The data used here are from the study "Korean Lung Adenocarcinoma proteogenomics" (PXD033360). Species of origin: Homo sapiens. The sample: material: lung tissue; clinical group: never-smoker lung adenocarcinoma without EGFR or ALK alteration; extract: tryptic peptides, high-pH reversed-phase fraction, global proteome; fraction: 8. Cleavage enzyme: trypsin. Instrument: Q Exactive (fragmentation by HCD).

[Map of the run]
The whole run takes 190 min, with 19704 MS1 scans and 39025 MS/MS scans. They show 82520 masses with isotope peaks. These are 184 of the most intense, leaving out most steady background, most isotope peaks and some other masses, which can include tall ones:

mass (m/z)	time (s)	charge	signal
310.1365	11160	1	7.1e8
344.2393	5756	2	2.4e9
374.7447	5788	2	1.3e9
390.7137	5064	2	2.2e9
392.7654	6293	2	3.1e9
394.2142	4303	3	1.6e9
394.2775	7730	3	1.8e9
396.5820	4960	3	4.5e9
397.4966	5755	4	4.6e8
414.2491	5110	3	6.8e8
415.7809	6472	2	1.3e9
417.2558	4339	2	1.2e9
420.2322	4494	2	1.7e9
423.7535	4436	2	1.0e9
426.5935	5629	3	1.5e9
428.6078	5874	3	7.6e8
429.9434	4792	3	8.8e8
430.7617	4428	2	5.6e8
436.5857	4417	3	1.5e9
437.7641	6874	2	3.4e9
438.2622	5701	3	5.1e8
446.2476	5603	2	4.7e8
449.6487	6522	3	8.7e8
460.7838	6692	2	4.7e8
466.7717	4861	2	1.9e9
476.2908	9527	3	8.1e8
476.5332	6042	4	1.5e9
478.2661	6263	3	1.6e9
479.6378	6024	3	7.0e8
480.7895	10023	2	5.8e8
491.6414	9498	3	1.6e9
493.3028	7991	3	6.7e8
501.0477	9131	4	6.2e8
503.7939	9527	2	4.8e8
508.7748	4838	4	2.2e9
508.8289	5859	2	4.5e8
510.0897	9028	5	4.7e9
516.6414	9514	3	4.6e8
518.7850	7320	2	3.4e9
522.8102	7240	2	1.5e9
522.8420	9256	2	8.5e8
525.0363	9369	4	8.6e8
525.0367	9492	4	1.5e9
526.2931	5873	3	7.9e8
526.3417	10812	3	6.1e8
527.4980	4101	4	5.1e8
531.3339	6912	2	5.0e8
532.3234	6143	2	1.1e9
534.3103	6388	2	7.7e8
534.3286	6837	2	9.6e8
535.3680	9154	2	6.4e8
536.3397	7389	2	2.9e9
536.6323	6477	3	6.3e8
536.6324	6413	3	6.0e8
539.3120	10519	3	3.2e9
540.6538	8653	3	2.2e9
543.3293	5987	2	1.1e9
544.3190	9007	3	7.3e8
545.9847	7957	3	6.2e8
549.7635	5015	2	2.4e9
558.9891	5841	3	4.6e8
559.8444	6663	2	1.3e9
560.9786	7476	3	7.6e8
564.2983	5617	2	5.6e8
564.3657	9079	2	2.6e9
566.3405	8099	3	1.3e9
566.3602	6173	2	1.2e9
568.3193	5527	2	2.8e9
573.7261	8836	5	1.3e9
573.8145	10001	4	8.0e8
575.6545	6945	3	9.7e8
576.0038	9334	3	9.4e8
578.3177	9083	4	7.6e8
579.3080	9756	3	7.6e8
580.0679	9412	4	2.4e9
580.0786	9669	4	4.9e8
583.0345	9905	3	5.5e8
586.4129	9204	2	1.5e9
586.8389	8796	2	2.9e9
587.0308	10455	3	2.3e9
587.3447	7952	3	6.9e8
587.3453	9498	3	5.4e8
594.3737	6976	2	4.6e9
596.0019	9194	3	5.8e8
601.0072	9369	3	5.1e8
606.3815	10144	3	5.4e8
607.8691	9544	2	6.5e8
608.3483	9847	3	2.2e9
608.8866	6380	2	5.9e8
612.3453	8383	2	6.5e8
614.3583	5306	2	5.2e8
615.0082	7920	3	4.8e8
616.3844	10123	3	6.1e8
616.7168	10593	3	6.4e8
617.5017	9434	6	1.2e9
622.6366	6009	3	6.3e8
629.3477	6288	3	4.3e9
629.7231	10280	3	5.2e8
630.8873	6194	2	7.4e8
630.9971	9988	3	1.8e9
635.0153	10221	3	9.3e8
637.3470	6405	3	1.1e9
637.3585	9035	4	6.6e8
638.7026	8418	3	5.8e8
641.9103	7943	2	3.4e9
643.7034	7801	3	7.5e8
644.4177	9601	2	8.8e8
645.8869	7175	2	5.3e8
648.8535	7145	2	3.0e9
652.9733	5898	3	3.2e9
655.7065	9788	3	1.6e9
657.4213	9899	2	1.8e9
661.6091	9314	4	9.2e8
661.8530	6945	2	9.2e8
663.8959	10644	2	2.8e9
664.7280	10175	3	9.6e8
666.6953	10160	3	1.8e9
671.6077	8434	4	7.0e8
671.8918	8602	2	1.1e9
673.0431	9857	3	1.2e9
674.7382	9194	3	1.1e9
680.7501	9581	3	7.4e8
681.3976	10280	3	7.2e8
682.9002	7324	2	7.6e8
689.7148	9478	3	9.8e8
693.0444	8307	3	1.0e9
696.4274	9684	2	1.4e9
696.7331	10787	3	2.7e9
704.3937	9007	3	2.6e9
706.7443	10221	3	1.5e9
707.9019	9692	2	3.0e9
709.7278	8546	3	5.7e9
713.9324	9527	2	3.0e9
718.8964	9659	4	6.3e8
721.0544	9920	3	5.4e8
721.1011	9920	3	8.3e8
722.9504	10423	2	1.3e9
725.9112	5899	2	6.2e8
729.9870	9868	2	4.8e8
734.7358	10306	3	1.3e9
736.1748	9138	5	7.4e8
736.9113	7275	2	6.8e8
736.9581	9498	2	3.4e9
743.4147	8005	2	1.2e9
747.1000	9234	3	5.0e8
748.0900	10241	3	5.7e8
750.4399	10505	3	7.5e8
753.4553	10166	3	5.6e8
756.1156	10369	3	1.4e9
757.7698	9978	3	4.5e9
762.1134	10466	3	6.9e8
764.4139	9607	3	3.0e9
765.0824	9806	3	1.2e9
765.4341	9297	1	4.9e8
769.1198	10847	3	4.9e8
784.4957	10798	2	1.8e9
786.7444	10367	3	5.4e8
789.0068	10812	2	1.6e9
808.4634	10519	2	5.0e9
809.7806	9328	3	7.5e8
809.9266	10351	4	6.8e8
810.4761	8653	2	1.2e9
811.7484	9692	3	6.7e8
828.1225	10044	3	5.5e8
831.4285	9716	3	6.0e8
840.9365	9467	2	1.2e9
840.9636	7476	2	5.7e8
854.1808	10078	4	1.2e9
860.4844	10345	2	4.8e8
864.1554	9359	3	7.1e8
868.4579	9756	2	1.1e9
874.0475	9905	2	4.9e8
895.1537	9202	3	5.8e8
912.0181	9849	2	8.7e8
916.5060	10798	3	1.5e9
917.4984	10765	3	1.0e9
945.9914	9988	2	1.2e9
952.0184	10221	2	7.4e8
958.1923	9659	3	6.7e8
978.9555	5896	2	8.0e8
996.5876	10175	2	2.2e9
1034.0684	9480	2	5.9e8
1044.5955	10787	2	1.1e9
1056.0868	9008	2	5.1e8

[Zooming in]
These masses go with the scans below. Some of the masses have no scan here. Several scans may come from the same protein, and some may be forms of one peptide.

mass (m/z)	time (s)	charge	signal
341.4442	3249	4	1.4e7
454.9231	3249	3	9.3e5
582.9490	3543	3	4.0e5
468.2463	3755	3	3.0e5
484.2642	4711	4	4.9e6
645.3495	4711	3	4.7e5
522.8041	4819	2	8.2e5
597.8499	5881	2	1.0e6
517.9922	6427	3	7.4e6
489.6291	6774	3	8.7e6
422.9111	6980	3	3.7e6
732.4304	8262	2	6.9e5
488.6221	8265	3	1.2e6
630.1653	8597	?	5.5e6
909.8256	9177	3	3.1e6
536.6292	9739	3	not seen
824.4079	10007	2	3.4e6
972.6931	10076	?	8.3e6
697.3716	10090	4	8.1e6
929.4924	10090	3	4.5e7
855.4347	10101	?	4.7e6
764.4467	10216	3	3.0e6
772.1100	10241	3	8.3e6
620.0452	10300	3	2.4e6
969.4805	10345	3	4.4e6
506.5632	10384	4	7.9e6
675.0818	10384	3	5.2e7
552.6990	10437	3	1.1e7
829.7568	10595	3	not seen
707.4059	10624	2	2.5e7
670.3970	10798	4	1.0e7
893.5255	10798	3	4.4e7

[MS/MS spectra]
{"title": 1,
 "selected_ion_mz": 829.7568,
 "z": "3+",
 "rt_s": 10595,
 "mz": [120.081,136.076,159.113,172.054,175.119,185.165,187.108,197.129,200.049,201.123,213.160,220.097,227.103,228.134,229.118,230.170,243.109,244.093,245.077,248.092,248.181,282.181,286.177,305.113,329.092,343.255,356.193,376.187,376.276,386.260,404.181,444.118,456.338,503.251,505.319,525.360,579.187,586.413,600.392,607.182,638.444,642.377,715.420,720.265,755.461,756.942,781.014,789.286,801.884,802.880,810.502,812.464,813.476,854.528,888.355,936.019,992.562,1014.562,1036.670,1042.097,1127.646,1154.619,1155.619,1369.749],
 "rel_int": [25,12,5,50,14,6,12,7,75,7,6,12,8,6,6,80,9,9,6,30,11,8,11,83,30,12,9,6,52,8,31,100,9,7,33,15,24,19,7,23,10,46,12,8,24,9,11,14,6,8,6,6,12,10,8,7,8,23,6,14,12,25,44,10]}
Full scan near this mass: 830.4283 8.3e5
Likeliest peptide: unassigned

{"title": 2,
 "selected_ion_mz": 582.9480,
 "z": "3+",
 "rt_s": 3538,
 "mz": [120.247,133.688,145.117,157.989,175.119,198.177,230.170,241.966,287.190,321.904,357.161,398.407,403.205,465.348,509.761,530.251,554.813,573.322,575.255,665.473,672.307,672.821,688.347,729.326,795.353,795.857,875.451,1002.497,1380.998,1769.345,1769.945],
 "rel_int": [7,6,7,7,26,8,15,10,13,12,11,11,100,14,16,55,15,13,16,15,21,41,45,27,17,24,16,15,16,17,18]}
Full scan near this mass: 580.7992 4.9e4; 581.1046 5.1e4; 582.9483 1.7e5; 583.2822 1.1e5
Likeliest peptide: [+229.1629]-GQTGN[+0.9840]SSRGPGDGGNR (very strong)
Annotation: 175.119 = y1 +R, 403.205 = y4 +GGN, 575.255 = y6 +GD, 672.307 = y7 +P, 729.326 = y8 +G, 530.251 = y11++ +SSR, 287.190 = b1 +[+229.1629]-G, 573.322 = b4 +QTG, 688.347 = b5 +N[+0.9840], 509.761 = b8++ +SSR, 672.821 = b12++, 230.170 = cleaved tag

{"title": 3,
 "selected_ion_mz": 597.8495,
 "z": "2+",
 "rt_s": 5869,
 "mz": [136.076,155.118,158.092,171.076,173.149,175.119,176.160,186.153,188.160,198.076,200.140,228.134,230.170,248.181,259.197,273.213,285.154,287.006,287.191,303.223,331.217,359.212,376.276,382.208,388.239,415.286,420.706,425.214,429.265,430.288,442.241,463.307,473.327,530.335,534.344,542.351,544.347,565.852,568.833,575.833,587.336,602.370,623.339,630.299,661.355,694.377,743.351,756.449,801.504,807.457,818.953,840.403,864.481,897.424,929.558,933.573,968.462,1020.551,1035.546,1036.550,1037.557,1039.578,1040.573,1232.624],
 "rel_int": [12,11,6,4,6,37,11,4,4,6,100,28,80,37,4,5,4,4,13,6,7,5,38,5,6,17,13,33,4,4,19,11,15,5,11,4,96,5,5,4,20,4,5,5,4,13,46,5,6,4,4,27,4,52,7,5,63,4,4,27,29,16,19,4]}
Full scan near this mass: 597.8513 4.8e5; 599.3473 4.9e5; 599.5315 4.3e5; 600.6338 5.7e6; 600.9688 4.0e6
Likeliest peptide: [+229.1629]-TGIC[+57.0215]ASK[+229.1629] (strong)
Annotation: 376.276 = y1 +K[+229.1629], 463.307 = y2 +S, 534.344 = y3 +A, 694.377 = y4 +C[+57.0215], 807.457 = y5 +I, 864.481 = y6 +G, 331.217 = b1 +[+229.1629]-T, 388.239 = b2 +G, 661.355 = b4 +IC[+57.0215], 303.223 = a1, 473.327 = a3, 230.170 = cleaved tag

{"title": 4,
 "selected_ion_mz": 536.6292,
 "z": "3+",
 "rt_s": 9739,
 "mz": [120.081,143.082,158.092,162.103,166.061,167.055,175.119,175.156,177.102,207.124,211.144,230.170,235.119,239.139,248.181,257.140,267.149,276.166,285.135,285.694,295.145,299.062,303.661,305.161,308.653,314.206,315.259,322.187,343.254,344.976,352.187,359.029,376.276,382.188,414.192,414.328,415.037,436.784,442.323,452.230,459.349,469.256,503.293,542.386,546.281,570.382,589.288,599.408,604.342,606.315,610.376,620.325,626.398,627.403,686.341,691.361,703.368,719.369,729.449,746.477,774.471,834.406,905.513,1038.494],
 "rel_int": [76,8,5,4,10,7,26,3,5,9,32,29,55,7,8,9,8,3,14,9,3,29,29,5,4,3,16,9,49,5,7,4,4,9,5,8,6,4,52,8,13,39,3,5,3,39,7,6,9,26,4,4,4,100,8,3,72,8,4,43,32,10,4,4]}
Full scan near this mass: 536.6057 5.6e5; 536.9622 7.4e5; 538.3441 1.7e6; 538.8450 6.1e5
Likeliest peptide: [+229.1629]-LVQGFMPHFFR (very strong)
Annotation: 175.119 = y1 +R, 322.187 = y2 +F, 469.256 = y3 +F, 606.315 = y4 +H, 303.661 = y4++, 703.368 = y5 +P, 352.187 = y5++, 834.406 = y6 +M, 1038.494 = y8 +GF, 343.254 = b1 +[+229.1629]-L, 442.323 = b2 +V, 570.382 = b3 +Q, 627.403 = b4 +G, 774.471 = b5 +F, 905.513 = b6 +M, 158.092 = y1-NH3, 305.161 = y2-NH3, 452.230 = y3-NH3, 589.288 = y4-NH3, 295.145 = y4-NH3++, 686.341 = y5-NH3, 610.376 = b4-NH3, 315.259 = a1, 414.328 = a2, 542.386 = a3, 599.408 = a4, 746.477 = a5, 207.124 = int(PH-CO), 235.119 = int(PH), 257.140 = int(HF-CO), 285.135 = int(HF), 382.188 = int(PHF), 120.081 = Imm-F, 230.170 = cleaved tag

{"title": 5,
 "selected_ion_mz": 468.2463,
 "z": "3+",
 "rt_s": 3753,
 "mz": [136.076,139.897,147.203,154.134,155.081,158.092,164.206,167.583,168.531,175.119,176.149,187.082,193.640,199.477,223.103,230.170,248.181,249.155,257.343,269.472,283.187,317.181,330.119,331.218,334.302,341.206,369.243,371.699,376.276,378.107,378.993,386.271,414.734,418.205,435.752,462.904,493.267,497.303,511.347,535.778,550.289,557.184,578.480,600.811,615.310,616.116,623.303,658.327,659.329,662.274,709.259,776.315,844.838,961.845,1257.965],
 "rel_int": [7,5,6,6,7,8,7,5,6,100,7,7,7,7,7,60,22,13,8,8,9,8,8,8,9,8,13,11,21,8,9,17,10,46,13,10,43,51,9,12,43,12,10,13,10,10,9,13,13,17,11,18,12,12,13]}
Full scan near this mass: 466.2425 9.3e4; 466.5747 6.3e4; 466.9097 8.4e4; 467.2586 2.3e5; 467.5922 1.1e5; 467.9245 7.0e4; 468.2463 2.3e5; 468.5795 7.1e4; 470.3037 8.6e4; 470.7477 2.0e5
Likeliest peptide: [+229.1629]-RQINEDNER (very strong)
Annotation: 175.119 = y1 +R, 418.205 = y3 +NE, 662.274 = y5 +ED, 776.315 = y6 +N, 386.271 = b1 +[+229.1629]-R, 193.640 = b1++, 435.752 = b5++, 493.267 = b6++ +D, 550.289 = b7++ +N, 158.092 = y1-NH3, 497.303 = b2-NH3, 249.155 = b2-NH3++, 230.170 = cleaved tag

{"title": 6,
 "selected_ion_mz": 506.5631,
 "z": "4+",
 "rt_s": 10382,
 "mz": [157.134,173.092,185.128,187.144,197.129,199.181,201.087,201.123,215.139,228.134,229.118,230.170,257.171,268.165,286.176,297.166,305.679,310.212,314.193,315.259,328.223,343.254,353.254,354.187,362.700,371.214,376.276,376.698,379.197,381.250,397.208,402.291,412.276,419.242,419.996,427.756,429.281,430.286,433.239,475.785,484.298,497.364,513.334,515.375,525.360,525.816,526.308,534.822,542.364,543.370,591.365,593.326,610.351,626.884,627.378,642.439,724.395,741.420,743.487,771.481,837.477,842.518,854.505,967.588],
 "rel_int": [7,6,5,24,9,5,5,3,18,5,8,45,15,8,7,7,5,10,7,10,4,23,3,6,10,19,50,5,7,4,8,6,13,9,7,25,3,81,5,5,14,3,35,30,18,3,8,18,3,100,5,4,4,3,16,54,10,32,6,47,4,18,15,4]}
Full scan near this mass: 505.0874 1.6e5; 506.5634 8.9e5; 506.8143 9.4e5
Likeliest peptide: [+229.1629]-ISIVEALTLLNNHK[+229.1629] (very strong)
Annotation: 376.276 = y1 +K[+229.1629], 513.334 = y2 +H, 257.171 = y2++, 627.378 = y3 +N, 314.193 = y3++, 741.420 = y4 +N, 371.214 = y4++, 854.505 = y5 +L, 427.756 = y5++, 967.588 = y6 +L, 484.298 = y6++, 534.822 = y7++ +T, 591.365 = y8++ +L, 626.884 = y9++ +A, 343.254 = b1 +[+229.1629]-I, 430.286 = b2 +S, 543.370 = b3 +I, 642.439 = b4 +V, 771.481 = b5 +E, 842.518 = b6 +A, 610.351 = y3-NH3, 305.679 = y3-NH3++, 724.395 = y4-NH3, 362.700 = y4-NH3++, 837.477 = y5-NH3, 419.242 = y5-NH3++, 475.785 = y6-NH3++, 525.816 = y7-H2O++, 526.308 = y7-NH3++, 412.276 = b2-H2O, 525.360 = b3-H2O, 315.259 = a1, 402.291 = a2, 515.375 = a3, 743.487 = a5, 157.134 = int(AL-CO), 173.092 = int(EA-CO), 185.128 = int(AL), 187.144 = int(LT-CO), 197.129 = int(LT-H2O), 201.087 = int(EA), 201.123 = int(SI), 215.139 = int(LT), 228.134 = int(LN), 229.118 = int(VE), 268.165 = int(ALT-H2O), 286.176 = int(ALT), 310.212 = int(LTL-H2O), 328.223 = int(LTL), 230.170 = cleaved tag

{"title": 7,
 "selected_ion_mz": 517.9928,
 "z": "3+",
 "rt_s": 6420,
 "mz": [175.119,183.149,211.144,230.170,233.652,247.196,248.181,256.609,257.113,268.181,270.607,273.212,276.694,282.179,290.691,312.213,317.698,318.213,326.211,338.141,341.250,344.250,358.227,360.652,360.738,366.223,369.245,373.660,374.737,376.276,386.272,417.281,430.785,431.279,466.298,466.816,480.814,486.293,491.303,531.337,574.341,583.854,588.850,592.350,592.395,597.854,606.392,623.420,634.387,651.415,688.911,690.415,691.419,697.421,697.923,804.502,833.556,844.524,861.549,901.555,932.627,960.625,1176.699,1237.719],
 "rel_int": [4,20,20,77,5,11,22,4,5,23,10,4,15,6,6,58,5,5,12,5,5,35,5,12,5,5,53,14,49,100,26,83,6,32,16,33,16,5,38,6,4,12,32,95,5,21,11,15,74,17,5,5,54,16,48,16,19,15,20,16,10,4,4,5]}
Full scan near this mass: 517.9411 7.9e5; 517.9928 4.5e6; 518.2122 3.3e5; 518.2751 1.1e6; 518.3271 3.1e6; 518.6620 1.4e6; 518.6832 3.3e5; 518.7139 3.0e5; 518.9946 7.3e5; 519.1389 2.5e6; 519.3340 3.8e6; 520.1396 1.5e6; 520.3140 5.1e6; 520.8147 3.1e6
Likeliest peptide: [+229.1629]-RPPAPLVTDK[+229.1629] (very strong)
Annotation: 376.276 = y1 +K[+229.1629], 491.303 = y2 +D, 592.350 = y3 +T, 691.419 = y4 +V, 804.502 = y5 +L, 901.555 = y6 +P, 583.854 = y9++ +PPA, 386.272 = b1 +[+229.1629]-R, 290.691 = b3++ +PP, 651.415 = b4 +A, 326.211 = b4++, 374.737 = b5++ +P, 861.549 = b6 +L, 431.279 = b6++, 960.625 = b7 +V, 480.814 = b7++, 531.337 = b8++ +T, 1176.699 = b9 +D, 588.850 = b9++, 574.341 = y3-H2O, 466.298 = b2-NH3, 233.652 = b2-NH3++, 282.179 = b3-NH3++, 634.387 = b4-NH3, 317.698 = b4-NH3++, 366.223 = b5-NH3++, 844.524 = b6-NH3, 623.420 = a4, 833.556 = a6, 932.627 = a7, 183.149 = int(PL-CO), 211.144 = int(PL), 230.170 = cleaved tag

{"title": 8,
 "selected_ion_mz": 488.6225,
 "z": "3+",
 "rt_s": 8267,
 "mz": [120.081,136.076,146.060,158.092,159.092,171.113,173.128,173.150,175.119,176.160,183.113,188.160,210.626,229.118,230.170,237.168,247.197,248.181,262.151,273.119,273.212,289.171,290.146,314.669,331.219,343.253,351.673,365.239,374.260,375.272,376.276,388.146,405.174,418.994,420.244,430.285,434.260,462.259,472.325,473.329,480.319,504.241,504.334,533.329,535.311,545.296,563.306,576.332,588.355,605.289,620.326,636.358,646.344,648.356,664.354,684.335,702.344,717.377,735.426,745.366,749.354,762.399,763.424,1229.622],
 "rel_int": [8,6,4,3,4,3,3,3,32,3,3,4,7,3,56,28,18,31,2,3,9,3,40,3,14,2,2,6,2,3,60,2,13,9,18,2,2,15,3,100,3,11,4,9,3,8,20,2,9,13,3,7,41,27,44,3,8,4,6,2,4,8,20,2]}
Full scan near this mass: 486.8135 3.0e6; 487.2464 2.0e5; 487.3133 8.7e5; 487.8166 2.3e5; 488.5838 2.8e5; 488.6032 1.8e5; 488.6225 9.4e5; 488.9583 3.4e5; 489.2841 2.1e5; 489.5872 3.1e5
Likeliest peptide: [+229.1629]-TMTTVLDPK[+229.1629] (very strong)
Annotation: 376.276 = y1 +K[+229.1629], 473.329 = y2 +P, 237.168 = y2++, 588.355 = y3 +D, 331.219 = b1 +[+229.1629]-T, 462.259 = b2 +M, 563.306 = b3 +T, 664.354 = b4 +T, 763.424 = b5 +V, 545.296 = b3-H2O, 646.344 = b4-H2O, 434.260 = a2, 535.311 = a3, 636.358 = a4, 735.426 = a5, 229.118 = int(LD), 230.170 = cleaved tag

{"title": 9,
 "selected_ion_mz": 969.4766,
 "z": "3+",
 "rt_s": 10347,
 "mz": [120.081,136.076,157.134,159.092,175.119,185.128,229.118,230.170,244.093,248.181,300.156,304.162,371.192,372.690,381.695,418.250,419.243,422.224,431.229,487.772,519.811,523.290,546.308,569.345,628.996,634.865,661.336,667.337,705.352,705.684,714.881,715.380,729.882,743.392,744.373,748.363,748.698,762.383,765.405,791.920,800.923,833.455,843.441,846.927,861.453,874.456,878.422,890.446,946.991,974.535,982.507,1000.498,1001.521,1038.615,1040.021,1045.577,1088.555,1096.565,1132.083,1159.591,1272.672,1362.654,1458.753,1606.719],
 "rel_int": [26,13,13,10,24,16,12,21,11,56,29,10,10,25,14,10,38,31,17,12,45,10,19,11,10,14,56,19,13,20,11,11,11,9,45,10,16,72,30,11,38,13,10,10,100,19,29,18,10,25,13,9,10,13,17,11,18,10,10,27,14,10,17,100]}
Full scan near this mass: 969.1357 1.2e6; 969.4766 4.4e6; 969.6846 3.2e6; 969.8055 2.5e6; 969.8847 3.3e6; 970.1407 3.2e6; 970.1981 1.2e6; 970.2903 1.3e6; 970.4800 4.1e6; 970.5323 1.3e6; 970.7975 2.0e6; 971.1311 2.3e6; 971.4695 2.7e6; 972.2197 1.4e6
Likeliest peptide: unassigned

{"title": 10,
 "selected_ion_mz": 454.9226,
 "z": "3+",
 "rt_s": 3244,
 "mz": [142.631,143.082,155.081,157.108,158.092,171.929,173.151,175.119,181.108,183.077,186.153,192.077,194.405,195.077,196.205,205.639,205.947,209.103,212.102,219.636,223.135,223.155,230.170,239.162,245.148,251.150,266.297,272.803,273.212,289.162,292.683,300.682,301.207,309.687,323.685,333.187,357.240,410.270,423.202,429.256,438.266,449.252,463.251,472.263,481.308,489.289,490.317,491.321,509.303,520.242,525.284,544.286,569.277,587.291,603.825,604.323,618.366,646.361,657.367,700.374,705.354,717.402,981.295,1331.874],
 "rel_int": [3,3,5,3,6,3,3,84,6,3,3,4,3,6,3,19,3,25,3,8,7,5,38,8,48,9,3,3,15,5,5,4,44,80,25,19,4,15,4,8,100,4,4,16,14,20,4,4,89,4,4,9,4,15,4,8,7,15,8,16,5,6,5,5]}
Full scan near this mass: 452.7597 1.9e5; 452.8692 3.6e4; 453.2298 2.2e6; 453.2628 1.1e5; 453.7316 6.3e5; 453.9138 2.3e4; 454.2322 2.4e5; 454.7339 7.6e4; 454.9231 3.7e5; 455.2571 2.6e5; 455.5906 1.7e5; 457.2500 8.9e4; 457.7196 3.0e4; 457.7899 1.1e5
Likeliest peptide: [+229.1629]-AHAHLDTGRR (very strong)
Annotation: 175.119 = y1 +R, 489.289 = y4 +TGR, 245.148 = y4++, 717.402 = y6 +LD, 463.251 = y8++ +AH, 301.207 = b1 +[+229.1629]-A, 438.266 = b2 +H, 219.636 = b2++, 509.303 = b3 +A, 646.361 = b4 +H, 323.685 = b4++, 157.108 = y1-H2O, 158.092 = y1-NH3, 472.263 = y4-NH3, 587.291 = y5-NH3, 700.374 = y6-NH3, 273.212 = a1, 410.270 = a2, 481.308 = a3, 618.366 = a4, 449.252 = precursor-NH3+++, 181.108 = int(HA-CO), 209.103 = int(HA), 223.155 = int(HL-CO), 251.150 = int(HL), 230.170 = cleaved tag

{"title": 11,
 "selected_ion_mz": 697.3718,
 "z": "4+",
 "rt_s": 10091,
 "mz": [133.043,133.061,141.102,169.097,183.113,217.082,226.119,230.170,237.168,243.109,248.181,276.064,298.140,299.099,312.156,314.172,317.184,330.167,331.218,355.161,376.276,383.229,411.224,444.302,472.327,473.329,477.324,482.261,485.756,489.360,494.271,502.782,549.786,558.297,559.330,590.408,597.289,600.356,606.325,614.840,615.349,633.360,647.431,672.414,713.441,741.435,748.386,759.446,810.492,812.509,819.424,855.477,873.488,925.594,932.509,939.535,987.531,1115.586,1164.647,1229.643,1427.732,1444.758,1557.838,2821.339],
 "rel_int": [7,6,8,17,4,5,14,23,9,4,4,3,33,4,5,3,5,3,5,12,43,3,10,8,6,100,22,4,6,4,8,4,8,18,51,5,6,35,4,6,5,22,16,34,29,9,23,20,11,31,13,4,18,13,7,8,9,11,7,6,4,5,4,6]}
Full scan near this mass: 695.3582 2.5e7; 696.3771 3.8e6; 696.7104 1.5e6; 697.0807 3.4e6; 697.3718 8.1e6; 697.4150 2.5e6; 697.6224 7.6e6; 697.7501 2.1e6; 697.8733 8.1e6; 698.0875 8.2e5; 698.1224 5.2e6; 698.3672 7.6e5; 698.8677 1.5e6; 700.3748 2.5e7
Likeliest peptide: [+229.1629]-TLDLSNNQLSEIPAELADC[+57.0215]PK[+229.1629] (very strong)
Annotation: 376.276 = y1 +K[+229.1629], 473.329 = y2 +P, 237.168 = y2++, 633.360 = y3 +C[+57.0215], 317.184 = y3++, 748.386 = y4 +D, 819.424 = y5 +A, 932.509 = y6 +L, 1229.643 = y9 +PAE, 331.218 = b1 +[+229.1629]-T, 444.302 = b2 +L, 559.330 = b3 +D, 672.414 = b4 +L, 759.446 = b5 +S, 873.488 = b6 +N, 987.531 = b7 +N, 1115.586 = b8 +Q, 1444.758 = b11 +LSE, 1557.838 = b12 +I, 615.349 = y3-H2O, 741.435 = b5-H2O, 855.477 = b6-H2O, 1427.732 = b11-NH3, 141.102 = int(PA-CO), 169.097 = int(PA), 217.082 = int(SE), 243.109 = int(NQ), 276.064 = int(DC[+57.0215]), 298.140 = int(PAE), 312.156 = int(LSE-H2O), 314.172 = int(AEL), 330.167 = int(LSE), 411.224 = int(EIPA), 482.261 = int(PAELA), 597.289 = int(PAELAD), 133.043 = Imm-C(cam), 230.170 = cleaved tag

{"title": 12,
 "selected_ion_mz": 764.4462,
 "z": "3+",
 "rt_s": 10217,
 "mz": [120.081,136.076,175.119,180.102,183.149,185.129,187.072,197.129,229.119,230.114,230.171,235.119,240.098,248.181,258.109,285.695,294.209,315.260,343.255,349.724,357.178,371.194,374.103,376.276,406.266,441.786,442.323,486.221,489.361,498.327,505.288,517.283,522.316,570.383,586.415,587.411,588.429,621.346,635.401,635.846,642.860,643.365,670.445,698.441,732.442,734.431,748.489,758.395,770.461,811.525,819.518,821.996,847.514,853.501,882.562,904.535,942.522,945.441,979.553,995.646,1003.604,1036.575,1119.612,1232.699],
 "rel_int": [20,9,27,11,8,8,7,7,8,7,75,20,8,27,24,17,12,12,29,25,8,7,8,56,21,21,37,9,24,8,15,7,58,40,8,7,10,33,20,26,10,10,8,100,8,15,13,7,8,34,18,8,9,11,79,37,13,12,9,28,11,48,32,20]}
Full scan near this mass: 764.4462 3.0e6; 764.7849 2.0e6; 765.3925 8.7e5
Likeliest peptide: [+229.1629]-IVQQIAILM[+15.9949]GC[+57.0215]AILPHLR (very strong)
Annotation: 175.119 = y1 +R, 522.316 = y4 +PHL, 635.401 = y5 +L, 748.489 = y6 +I, 819.518 = y7 +A, 979.553 = y8 +C[+57.0215], 1036.575 = y9 +G, 343.255 = b1 +[+229.1629]-I, 442.323 = b2 +V, 570.383 = b3 +Q, 698.441 = b4 +Q, 811.525 = b5 +I, 882.562 = b6 +A, 995.646 = b7 +I, 505.288 = y4-NH3, 1119.612 = y10-CH4SO, 1232.699 = y11-CH4SO, 315.260 = a1, 670.445 = a4, 185.129 = int(IA), 235.119 = int(PH), 230.171 = cleaved tag

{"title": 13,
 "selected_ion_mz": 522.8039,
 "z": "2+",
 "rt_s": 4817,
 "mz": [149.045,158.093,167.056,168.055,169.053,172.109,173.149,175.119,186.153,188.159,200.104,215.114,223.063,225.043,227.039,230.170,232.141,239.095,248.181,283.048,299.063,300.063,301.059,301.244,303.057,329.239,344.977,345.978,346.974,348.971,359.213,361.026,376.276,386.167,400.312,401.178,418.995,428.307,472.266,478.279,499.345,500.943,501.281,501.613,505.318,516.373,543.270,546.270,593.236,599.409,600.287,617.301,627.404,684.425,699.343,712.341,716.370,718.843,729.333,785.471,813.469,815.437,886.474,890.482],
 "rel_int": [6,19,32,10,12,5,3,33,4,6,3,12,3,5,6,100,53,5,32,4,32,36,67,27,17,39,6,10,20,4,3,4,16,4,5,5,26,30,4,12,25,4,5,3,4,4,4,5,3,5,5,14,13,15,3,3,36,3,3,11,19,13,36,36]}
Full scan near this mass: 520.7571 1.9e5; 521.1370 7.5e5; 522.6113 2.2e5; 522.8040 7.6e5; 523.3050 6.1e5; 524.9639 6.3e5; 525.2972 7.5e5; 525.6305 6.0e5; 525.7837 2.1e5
Likeliest peptide: [+229.1629]-VVAQGEGR (very strong)
Annotation: 175.119 = y1 +R, 232.141 = y2 +G, 617.301 = y6, 716.370 = y7 +V, 329.239 = b1 +[+229.1629]-V, 428.307 = b2 +V, 499.345 = b3 +A, 627.404 = b4 +Q, 684.425 = b5 +G, 813.469 = b6 +E, 158.093 = y1-NH3, 215.114 = y2-NH3, 401.178 = y4-NH3, 699.343 = y7-NH3, 301.244 = a1, 400.312 = a2, 599.409 = a4, 785.471 = a6, 386.167 = int(AQGE), 230.170 = cleaved tag

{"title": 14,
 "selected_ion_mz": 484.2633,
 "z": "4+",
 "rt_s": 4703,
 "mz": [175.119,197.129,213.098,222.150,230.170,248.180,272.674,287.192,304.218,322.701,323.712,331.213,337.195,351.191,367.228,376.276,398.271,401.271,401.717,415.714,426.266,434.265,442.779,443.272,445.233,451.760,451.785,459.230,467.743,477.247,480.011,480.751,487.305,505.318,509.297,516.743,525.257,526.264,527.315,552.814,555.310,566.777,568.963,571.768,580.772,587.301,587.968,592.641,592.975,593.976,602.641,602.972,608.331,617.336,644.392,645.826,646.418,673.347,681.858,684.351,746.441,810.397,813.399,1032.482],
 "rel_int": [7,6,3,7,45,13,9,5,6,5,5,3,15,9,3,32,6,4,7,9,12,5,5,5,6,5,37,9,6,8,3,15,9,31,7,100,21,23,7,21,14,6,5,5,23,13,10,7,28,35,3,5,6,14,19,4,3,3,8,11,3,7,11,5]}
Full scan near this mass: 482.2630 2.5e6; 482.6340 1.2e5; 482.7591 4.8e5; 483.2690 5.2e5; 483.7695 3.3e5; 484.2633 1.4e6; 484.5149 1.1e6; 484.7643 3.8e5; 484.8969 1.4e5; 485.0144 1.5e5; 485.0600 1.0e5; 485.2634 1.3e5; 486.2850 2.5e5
Likeliest peptide: [+229.1629]-GREEESDQIREK[+229.1629] (very strong)
Annotation: 376.276 = y1 +K[+229.1629], 505.318 = y2 +E, 331.213 = y3++ +R, 451.785 = y5++ +QI, 509.297 = y6++ +D, 552.814 = y7++ +S, 617.336 = y8++ +E, 681.858 = y9++ +E, 287.192 = b1 +[+229.1629]-G, 222.150 = b2++ +R, 351.191 = b4++ +EE, 415.714 = b5++ +E, 459.230 = b6++ +S, 1032.482 = b7 +D, 516.743 = b7++, 580.772 = b8++ +Q, 477.247 = b10+++ +IR, 487.305 = y2-H2O, 644.392 = y3-NH3, 322.701 = y3-NH3++, 442.779 = y5-H2O++, 443.272 = y5-NH3++, 608.331 = y8-H2O++, 673.347 = y9-NH3++, 426.266 = b2-NH3, 555.310 = b3-NH3, 684.351 = b4-NH3, 813.399 = b5-NH3, 571.768 = b8-H2O++, 480.011 = precursor-NH3++++, 230.170 = cleaved tag

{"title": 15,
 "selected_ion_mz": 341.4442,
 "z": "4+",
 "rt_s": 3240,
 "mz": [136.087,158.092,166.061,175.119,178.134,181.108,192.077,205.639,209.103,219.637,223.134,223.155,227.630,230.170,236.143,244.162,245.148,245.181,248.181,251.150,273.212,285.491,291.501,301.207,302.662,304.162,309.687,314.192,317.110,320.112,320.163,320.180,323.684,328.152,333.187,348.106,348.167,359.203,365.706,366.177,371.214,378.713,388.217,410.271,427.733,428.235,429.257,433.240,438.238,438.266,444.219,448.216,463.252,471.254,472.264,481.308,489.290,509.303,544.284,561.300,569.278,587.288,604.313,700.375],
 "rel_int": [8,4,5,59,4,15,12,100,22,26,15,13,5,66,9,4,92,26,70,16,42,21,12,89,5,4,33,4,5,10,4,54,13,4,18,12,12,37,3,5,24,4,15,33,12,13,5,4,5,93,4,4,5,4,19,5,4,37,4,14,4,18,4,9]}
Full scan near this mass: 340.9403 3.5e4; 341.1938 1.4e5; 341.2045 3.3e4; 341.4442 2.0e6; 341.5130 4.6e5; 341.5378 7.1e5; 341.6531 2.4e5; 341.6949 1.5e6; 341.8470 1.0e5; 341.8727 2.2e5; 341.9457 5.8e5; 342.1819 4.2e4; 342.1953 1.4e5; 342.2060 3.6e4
The same neutral mass as scan 10, in a different charge state and at about the same time. The peaks in common include that scan's b2, b2++, b3, b4++, y1, y4, y4++ and y8++.
Likeliest peptide: [+229.1629]-AHAHLDTGRR (very strong)
Annotation: 175.119 = y1 +R, 489.290 = y4 +TGR, 245.148 = y4++, 604.313 = y5 +D, 302.662 = y5++, 359.203 = y6++ +L, 427.733 = y7++ +H, 285.491 = y7+++, 463.252 = y8++ +A, 301.207 = b1 +[+229.1629]-A, 438.266 = b2 +H, 219.637 = b2++, 509.303 = b3 +A, 323.684 = b4++ +H, 158.092 = y1-NH3, 314.192 = y2-NH3, 371.214 = y3-NH3, 472.264 = y4-NH3, 236.143 = y4-H2O++, 587.288 = y5-NH3, 700.375 = y6-NH3, 273.212 = a1, 410.271 = a2, 481.308 = a3, 181.108 = int(HA-CO), 209.103 = int(HA), 223.155 = int(HL-CO), 251.150 = int(HL), 366.177 = int(HLD), 230.170 = cleaved tag, 428.235 = y7++ 13C

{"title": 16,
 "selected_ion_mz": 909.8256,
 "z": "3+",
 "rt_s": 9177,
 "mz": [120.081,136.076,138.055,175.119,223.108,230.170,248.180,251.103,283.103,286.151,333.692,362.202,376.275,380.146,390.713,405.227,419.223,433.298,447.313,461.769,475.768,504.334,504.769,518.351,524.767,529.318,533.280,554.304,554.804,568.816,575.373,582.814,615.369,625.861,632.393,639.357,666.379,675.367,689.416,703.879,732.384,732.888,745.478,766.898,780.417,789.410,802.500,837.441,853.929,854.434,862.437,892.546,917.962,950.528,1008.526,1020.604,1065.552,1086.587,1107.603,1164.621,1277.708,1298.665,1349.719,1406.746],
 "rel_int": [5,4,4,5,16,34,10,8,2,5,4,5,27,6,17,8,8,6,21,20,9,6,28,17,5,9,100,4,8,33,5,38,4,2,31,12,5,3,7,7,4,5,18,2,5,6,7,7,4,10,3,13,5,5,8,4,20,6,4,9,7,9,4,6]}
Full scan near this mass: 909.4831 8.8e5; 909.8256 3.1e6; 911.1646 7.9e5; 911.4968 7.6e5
Likeliest peptide: no reliable match

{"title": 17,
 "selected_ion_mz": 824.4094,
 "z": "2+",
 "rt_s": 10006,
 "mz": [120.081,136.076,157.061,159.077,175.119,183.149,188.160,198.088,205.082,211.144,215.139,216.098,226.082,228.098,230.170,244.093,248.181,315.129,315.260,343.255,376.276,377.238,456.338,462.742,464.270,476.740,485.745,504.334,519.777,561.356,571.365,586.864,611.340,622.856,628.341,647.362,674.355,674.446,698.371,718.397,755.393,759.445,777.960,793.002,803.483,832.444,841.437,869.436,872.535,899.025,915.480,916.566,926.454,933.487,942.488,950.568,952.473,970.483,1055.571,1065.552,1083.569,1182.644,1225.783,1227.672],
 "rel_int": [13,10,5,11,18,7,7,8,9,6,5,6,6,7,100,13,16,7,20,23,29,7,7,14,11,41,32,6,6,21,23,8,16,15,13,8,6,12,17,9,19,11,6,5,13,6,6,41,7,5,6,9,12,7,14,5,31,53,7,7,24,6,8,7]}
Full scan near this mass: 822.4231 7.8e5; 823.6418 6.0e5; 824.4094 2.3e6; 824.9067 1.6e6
Likeliest peptide: [+229.1629]-FSFSGNTLVSSSAD (very strong)
Annotation: 205.082 = y2 +AD, 377.238 = b1 +[+229.1629]-F, 464.270 = b2 +S, 611.340 = b3 +F, 698.371 = b4 +S, 755.393 = b5 +G, 869.436 = b6 +N, 970.483 = b7 +T, 1083.569 = b8 +L, 1182.644 = b9 +V, 952.473 = b7-H2O, 1065.552 = b8-H2O, 841.437 = a6, 942.488 = a7, 1055.571 = a8, 120.081 = Imm-F, 230.170 = cleaved tag

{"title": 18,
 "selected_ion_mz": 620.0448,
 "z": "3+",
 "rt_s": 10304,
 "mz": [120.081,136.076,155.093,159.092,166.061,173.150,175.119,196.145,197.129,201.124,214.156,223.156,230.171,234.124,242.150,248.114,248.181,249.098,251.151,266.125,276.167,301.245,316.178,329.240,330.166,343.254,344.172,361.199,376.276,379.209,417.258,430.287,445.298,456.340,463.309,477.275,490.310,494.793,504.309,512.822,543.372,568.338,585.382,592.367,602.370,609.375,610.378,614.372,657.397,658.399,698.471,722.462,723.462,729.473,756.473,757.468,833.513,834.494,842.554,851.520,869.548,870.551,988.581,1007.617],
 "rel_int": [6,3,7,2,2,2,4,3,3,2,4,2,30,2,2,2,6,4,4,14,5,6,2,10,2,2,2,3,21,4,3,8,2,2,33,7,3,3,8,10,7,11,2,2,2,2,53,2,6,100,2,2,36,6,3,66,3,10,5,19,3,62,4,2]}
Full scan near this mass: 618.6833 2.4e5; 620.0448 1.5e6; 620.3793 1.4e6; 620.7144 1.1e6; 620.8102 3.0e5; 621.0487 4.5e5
Likeliest peptide: [+229.1629]-VTLDVLHQIFSK[+229.1629] (very strong)
Annotation: 376.276 = y1 +K[+229.1629], 463.309 = y2 +S, 610.378 = y3 +F, 723.462 = y4 +I, 851.520 = y5 +Q, 988.581 = y6 +H, 494.793 = y6++, 329.240 = b1 +[+229.1629]-V, 430.287 = b2 +T, 543.372 = b3 +L, 658.399 = b4 +D, 757.468 = b5 +V, 870.551 = b6 +L, 1007.617 = b7 +H, 504.309 = b7++, 568.338 = b8++ +Q, 445.298 = y2-H2O, 223.156 = y2-H2O++, 592.367 = y3-H2O, 833.513 = y5-H2O, 834.494 = y5-NH3, 417.258 = y5-H2O++, 301.245 = a1, 729.473 = a5, 842.554 = a6, 614.372 = precursor-NH3+++, 214.156 = int(QI-CO), 242.150 = int(QI), 251.151 = int(LH), 266.125 = int(HQ), 330.166 = int(TLD), 379.209 = int(LHQ), 120.081 = Imm-F, 230.171 = cleaved tag

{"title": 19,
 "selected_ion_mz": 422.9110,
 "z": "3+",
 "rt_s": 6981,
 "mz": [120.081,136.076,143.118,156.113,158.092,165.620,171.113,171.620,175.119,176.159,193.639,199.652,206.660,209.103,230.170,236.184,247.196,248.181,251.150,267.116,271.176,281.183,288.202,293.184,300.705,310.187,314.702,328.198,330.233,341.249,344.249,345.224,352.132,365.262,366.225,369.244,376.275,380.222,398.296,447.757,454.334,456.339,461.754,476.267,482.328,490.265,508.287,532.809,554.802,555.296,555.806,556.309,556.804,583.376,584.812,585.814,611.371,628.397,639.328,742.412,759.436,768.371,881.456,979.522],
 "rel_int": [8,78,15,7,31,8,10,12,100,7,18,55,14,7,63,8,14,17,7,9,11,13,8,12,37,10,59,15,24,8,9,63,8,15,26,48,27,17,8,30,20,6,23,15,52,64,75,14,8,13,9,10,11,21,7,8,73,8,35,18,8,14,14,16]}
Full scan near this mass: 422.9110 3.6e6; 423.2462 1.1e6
Likeliest peptide: [+229.1629]-RLEMYGIR (very strong)
Annotation: 175.119 = y1 +R, 288.202 = y2 +I, 345.224 = y3 +G, 508.287 = y4 +Y, 639.328 = y5 +M, 768.371 = y6 +E, 881.456 = y7 +L, 193.639 = b1++ +[+229.1629]-R, 628.397 = b3 +LE, 314.702 = b3++, 759.436 = b4 +M, 380.222 = b4++, 461.754 = b5++ +Y, 979.522 = b6 +G, 490.265 = b6++, 158.092 = y1-NH3, 271.176 = y2-NH3, 328.198 = y3-NH3, 482.328 = b2-NH3, 611.371 = b3-NH3, 742.412 = b4-NH3, 143.118 = int(GI-CO), 171.113 = int(GI), 352.132 = int(MYG), 136.076 = Imm-Y, 230.170 = cleaved tag

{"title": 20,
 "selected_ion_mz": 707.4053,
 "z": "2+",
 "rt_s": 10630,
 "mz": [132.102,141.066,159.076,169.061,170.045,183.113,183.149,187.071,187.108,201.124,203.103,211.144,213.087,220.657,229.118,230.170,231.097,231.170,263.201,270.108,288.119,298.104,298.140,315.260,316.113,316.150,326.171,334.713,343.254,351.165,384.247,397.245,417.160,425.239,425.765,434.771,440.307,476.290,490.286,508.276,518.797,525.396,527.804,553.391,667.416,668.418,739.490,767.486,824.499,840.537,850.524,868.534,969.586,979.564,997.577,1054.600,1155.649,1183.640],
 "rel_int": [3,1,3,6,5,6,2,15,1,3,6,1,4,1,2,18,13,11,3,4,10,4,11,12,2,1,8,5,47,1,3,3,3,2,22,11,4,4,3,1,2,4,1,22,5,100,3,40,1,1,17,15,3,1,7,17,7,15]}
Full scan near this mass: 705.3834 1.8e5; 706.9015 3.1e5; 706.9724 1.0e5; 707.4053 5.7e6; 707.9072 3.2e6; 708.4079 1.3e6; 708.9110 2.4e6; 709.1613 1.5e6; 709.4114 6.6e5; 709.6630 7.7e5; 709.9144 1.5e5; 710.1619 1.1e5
Likeliest peptide: [+229.1629]-LPIDVTEGEVI (very strong)
Annotation: 132.102 = y1 +I, 231.170 = y2 +V, 343.254 = b1 +[+229.1629]-L, 440.307 = b2 +P, 553.391 = b3 +I, 668.418 = b4 +D, 767.486 = b5 +V, 868.534 = b6 +T, 997.577 = b7 +E, 1054.600 = b8 +G, 1183.640 = b9 +E, 850.524 = b6-H2O, 979.564 = b7-H2O, 315.260 = a1, 525.396 = a3, 739.490 = a5, 840.537 = a6, 969.586 = a7, 1155.649 = a9, 159.076 = int(EG-CO), 169.061 = int(EG-H2O), 183.113 = int(VT-H2O), 183.149 = int(PI-CO), 187.071 = int(EG), 201.124 = int(VT), 203.103 = int(TE-CO), 211.144 = int(PI), 213.087 = int(TE-H2O), 229.118 = int(ID), 231.097 = int(TE), 270.108 = int(TEG-H2O), 288.119 = int(TEG), 298.104 = int(EGE-H2O), 298.140 = int(DVT-H2O), 316.113 = int(EGE), 316.150 = int(DVT), 326.171 = int(PID), 417.160 = int(TEGE), 425.239 = int(PIDV), 230.170 = cleaved tag

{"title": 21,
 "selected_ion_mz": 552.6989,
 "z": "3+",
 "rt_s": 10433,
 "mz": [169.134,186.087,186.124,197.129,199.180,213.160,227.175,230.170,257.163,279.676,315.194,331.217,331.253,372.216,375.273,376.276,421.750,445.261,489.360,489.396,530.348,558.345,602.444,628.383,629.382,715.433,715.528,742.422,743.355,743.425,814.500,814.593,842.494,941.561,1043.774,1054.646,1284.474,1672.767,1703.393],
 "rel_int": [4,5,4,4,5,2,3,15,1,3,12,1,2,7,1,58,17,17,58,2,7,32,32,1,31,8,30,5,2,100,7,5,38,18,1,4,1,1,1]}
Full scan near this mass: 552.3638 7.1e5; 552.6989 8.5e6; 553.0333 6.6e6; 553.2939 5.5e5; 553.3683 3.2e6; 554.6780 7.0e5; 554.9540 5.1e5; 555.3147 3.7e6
Likeliest peptide: [+229.1629]-TNLANVVLLLK[+229.1629] (very strong)
Annotation: 376.276 = y1 +K[+229.1629], 489.360 = y2 +L, 602.444 = y3 +L, 715.528 = y4 +L, 814.593 = y5 +V, 331.217 = b1 +[+229.1629]-T, 445.261 = b2 +N, 558.345 = b3 +L, 629.382 = b4 +A, 743.425 = b5 +N, 842.494 = b6 +V, 941.561 = b7 +V, 1054.646 = b8 +L, 530.348 = a3, 715.433 = a5, 814.500 = a6, 186.087 = int(AN), 199.180 = int(LL-CO), 213.160 = int(VL), 227.175 = int(LL), 230.170 = cleaved tag

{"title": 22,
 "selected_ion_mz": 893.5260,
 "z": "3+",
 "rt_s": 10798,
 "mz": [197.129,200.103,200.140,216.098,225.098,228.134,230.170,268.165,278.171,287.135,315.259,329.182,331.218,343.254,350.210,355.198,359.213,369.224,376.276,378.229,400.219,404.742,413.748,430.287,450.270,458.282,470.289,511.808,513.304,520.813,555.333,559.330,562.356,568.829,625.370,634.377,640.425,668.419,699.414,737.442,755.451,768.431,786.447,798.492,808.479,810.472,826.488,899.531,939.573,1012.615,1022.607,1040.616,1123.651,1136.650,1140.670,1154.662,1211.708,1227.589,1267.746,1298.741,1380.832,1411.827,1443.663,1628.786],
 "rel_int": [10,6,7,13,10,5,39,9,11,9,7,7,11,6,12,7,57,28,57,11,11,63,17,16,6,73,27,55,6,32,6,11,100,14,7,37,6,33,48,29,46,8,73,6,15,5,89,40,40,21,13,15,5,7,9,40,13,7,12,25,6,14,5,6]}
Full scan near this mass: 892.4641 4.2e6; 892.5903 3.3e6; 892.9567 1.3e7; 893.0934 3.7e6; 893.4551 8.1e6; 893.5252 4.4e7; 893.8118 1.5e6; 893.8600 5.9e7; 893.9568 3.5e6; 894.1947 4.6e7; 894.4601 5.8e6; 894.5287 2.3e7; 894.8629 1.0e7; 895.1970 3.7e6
Likeliest peptide: [+229.1629]-EVPLSALTNILSAQLISHWK[+229.1629] (very strong)
Annotation: 376.276 = y1 +K[+229.1629], 562.356 = y2 +W, 699.414 = y3 +H, 350.210 = y3++, 786.447 = y4 +S, 899.531 = y5 +I, 450.270 = y5++, 1012.615 = y6 +L, 1140.670 = y7 +Q, 1211.708 = y8 +A, 1298.741 = y9 +S, 1411.827 = y10 +L, 359.213 = b1 +[+229.1629]-E, 458.282 = b2 +V, 555.333 = b3 +P, 668.419 = b4 +L, 755.451 = b5 +S, 826.488 = b6 +A, 939.573 = b7 +L, 1040.616 = b8 +T, 1154.662 = b9 +N, 1267.746 = b10 +I, 1380.832 = b11 +L, 768.431 = y4-H2O, 1123.651 = y7-NH3, 737.442 = b5-H2O, 808.479 = b6-H2O, 1022.607 = b8-H2O, 1136.650 = b9-H2O, 331.218 = a1, 430.287 = a2, 640.425 = a4, 798.492 = a6, 197.129 = int(VP), 200.103 = int(AQ), 200.140 = int(NI-CO), 216.098 = int(TN), 225.098 = int(SH), 228.134 = int(NI), 287.135 = int(SAQ), 329.182 = int(LTN), 400.219 = int(ALTN), 230.170 = cleaved tag

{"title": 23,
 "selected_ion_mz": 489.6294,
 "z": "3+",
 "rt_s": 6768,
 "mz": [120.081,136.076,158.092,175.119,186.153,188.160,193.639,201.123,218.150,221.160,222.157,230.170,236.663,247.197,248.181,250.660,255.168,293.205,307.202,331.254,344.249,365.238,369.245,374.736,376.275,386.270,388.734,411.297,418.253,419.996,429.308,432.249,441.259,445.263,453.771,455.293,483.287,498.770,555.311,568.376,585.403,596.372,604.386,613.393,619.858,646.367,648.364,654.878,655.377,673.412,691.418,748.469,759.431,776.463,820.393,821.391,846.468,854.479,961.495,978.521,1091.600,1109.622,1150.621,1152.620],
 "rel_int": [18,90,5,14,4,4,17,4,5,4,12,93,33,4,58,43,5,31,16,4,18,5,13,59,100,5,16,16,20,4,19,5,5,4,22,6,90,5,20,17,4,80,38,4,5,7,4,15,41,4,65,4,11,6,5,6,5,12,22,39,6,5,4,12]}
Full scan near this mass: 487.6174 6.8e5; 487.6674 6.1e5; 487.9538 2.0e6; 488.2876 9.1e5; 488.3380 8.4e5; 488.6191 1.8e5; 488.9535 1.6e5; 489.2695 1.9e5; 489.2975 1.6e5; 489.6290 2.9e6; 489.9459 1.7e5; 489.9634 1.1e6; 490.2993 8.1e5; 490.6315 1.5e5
Likeliest peptide: [+229.1629]-RNLYSDLK[+229.1629] (very strong)
Annotation: 376.275 = y1 +K[+229.1629], 604.386 = y3 +DL, 691.418 = y4 +S, 854.479 = y5 +Y, 386.270 = b1 +[+229.1629]-R, 193.639 = b1++, 250.660 = b2++ +N, 613.393 = b3 +L, 307.202 = b3++, 776.463 = b4 +Y, 388.734 = b4++, 432.249 = b5++ +S, 978.521 = b6 +D, 1091.600 = b7 +L, 673.412 = y4-H2O, 483.287 = b2-NH3, 596.372 = b3-NH3, 759.431 = b4-NH3, 846.468 = b5-NH3, 961.495 = b6-NH3, 585.403 = a3, 748.469 = a4, 136.076 = Imm-Y, 230.170 = cleaved tag

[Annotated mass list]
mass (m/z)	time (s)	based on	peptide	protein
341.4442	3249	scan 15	[+229.1629]-AHAHLDTGRR	GANAB
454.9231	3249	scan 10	[+229.1629]-AHAHLDTGRR	GANAB
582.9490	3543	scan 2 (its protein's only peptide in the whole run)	[+229.1629]-GQTGN[+0.9840]SSRGPGDGGNR	EIF4B (rests on one peptide)
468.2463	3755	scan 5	[+229.1629]-RQINEDNER	DHX38
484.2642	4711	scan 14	[+229.1629]-GREEESDQIREK[+229.1629]	DHX38
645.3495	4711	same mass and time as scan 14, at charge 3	[+229.1629]-GREEESDQIREK[+229.1629]	DHX38
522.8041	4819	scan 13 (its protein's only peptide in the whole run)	[+229.1629]-VVAQGEGR	B9D1 (rests on one peptide)
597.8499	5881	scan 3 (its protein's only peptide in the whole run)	[+229.1629]-TGIC[+57.0215]ASK[+229.1629]	PLA2G4C (rests on one peptide)
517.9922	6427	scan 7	[+229.1629]-RPPAPLVTDK[+229.1629]	RETSAT
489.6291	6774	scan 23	[+229.1629]-RNLYSDLK[+229.1629]	RETSAT
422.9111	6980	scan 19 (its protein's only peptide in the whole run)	[+229.1629]-RLEMYGIR	FARP1 (rests on one peptide)
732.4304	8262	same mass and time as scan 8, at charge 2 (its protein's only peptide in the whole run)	[+229.1629]-TMTTVLDPK[+229.1629]	FHOD1 (rests on one peptide)
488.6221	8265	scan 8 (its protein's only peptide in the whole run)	[+229.1629]-TMTTVLDPK[+229.1629]	FHOD1 (rests on one peptide)
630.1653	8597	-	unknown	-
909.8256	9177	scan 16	unknown	-
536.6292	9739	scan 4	[+229.1629]-LVQGFMPHFFR	SERPINE1
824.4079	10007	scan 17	[+229.1629]-FSFSGNTLVSSSAD	GANAB
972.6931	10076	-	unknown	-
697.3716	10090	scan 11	[+229.1629]-TLDLSNNQLSEIPAELADC[+57.0215]PK[+229.1629]	LRRC47
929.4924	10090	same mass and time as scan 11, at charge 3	[+229.1629]-TLDLSNNQLSEIPAELADC[+57.0215]PK[+229.1629]	LRRC47
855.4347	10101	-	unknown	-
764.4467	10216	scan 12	[+229.1629]-IVQQIAILM[+15.9949]GC[+57.0215]AILPHLR	SF3B1
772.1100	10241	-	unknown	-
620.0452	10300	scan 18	[+229.1629]-VTLDVLHQIFSK[+229.1629]	PTBP1 (or a close relative)
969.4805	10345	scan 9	unknown	-
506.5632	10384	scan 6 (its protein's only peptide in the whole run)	[+229.1629]-ISIVEALTLLNNHK[+229.1629]	NDUFAF4 (rests on one peptide)
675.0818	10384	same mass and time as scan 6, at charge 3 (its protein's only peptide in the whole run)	[+229.1629]-ISIVEALTLLNNHK[+229.1629]	NDUFAF4 (rests on one peptide)
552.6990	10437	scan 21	[+229.1629]-TNLANVVLLLK[+229.1629]	DHX38
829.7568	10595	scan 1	unknown	-
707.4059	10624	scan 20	[+229.1629]-LPIDVTEGEVI	PTBP1
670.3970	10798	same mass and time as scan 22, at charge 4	[+229.1629]-EVPLSALTNILSAQLISHWK[+229.1629]	SERPINE1
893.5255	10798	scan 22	[+229.1629]-EVPLSALTNILSAQLISHWK[+229.1629]	SERPINE1

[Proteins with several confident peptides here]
- Scans 4 and 22: 2 peptides of Plasminogen activator inhibitor 1 (SERPINE1, P05121). These scans cover residues 128-138 and 267-286 of its 402 residues.
- Scans 5, 14 and 21: 3 peptides of Pre-mRNA-splicing factor ATP-dependent RNA helicase PRP16 (DHX38, Q92620). These scans cover residues 368-376, 889-899 and 989-1000 of its 1227 residues.
- Scans 7 and 23: 2 peptides of All-trans-retinol 13,14-reductase (RETSAT, Q6NUM9). These scans cover residues 39-48 and 590-597 of its 610 residues.
- Scans 10, 15 and 17: 2 peptides of Neutral alpha-glucosidase AB (GANAB, Q14697). These scans cover residues 675-684 and 865-878 of its 944 residues.
- Scans 18 and 20: 2 peptides of Polypyrimidine tract-binding protein 1 (PTBP1, P26599). These scans cover residues 66-76 and 195-206 of its 557 residues. 1 of the peptides could also come from a close relative.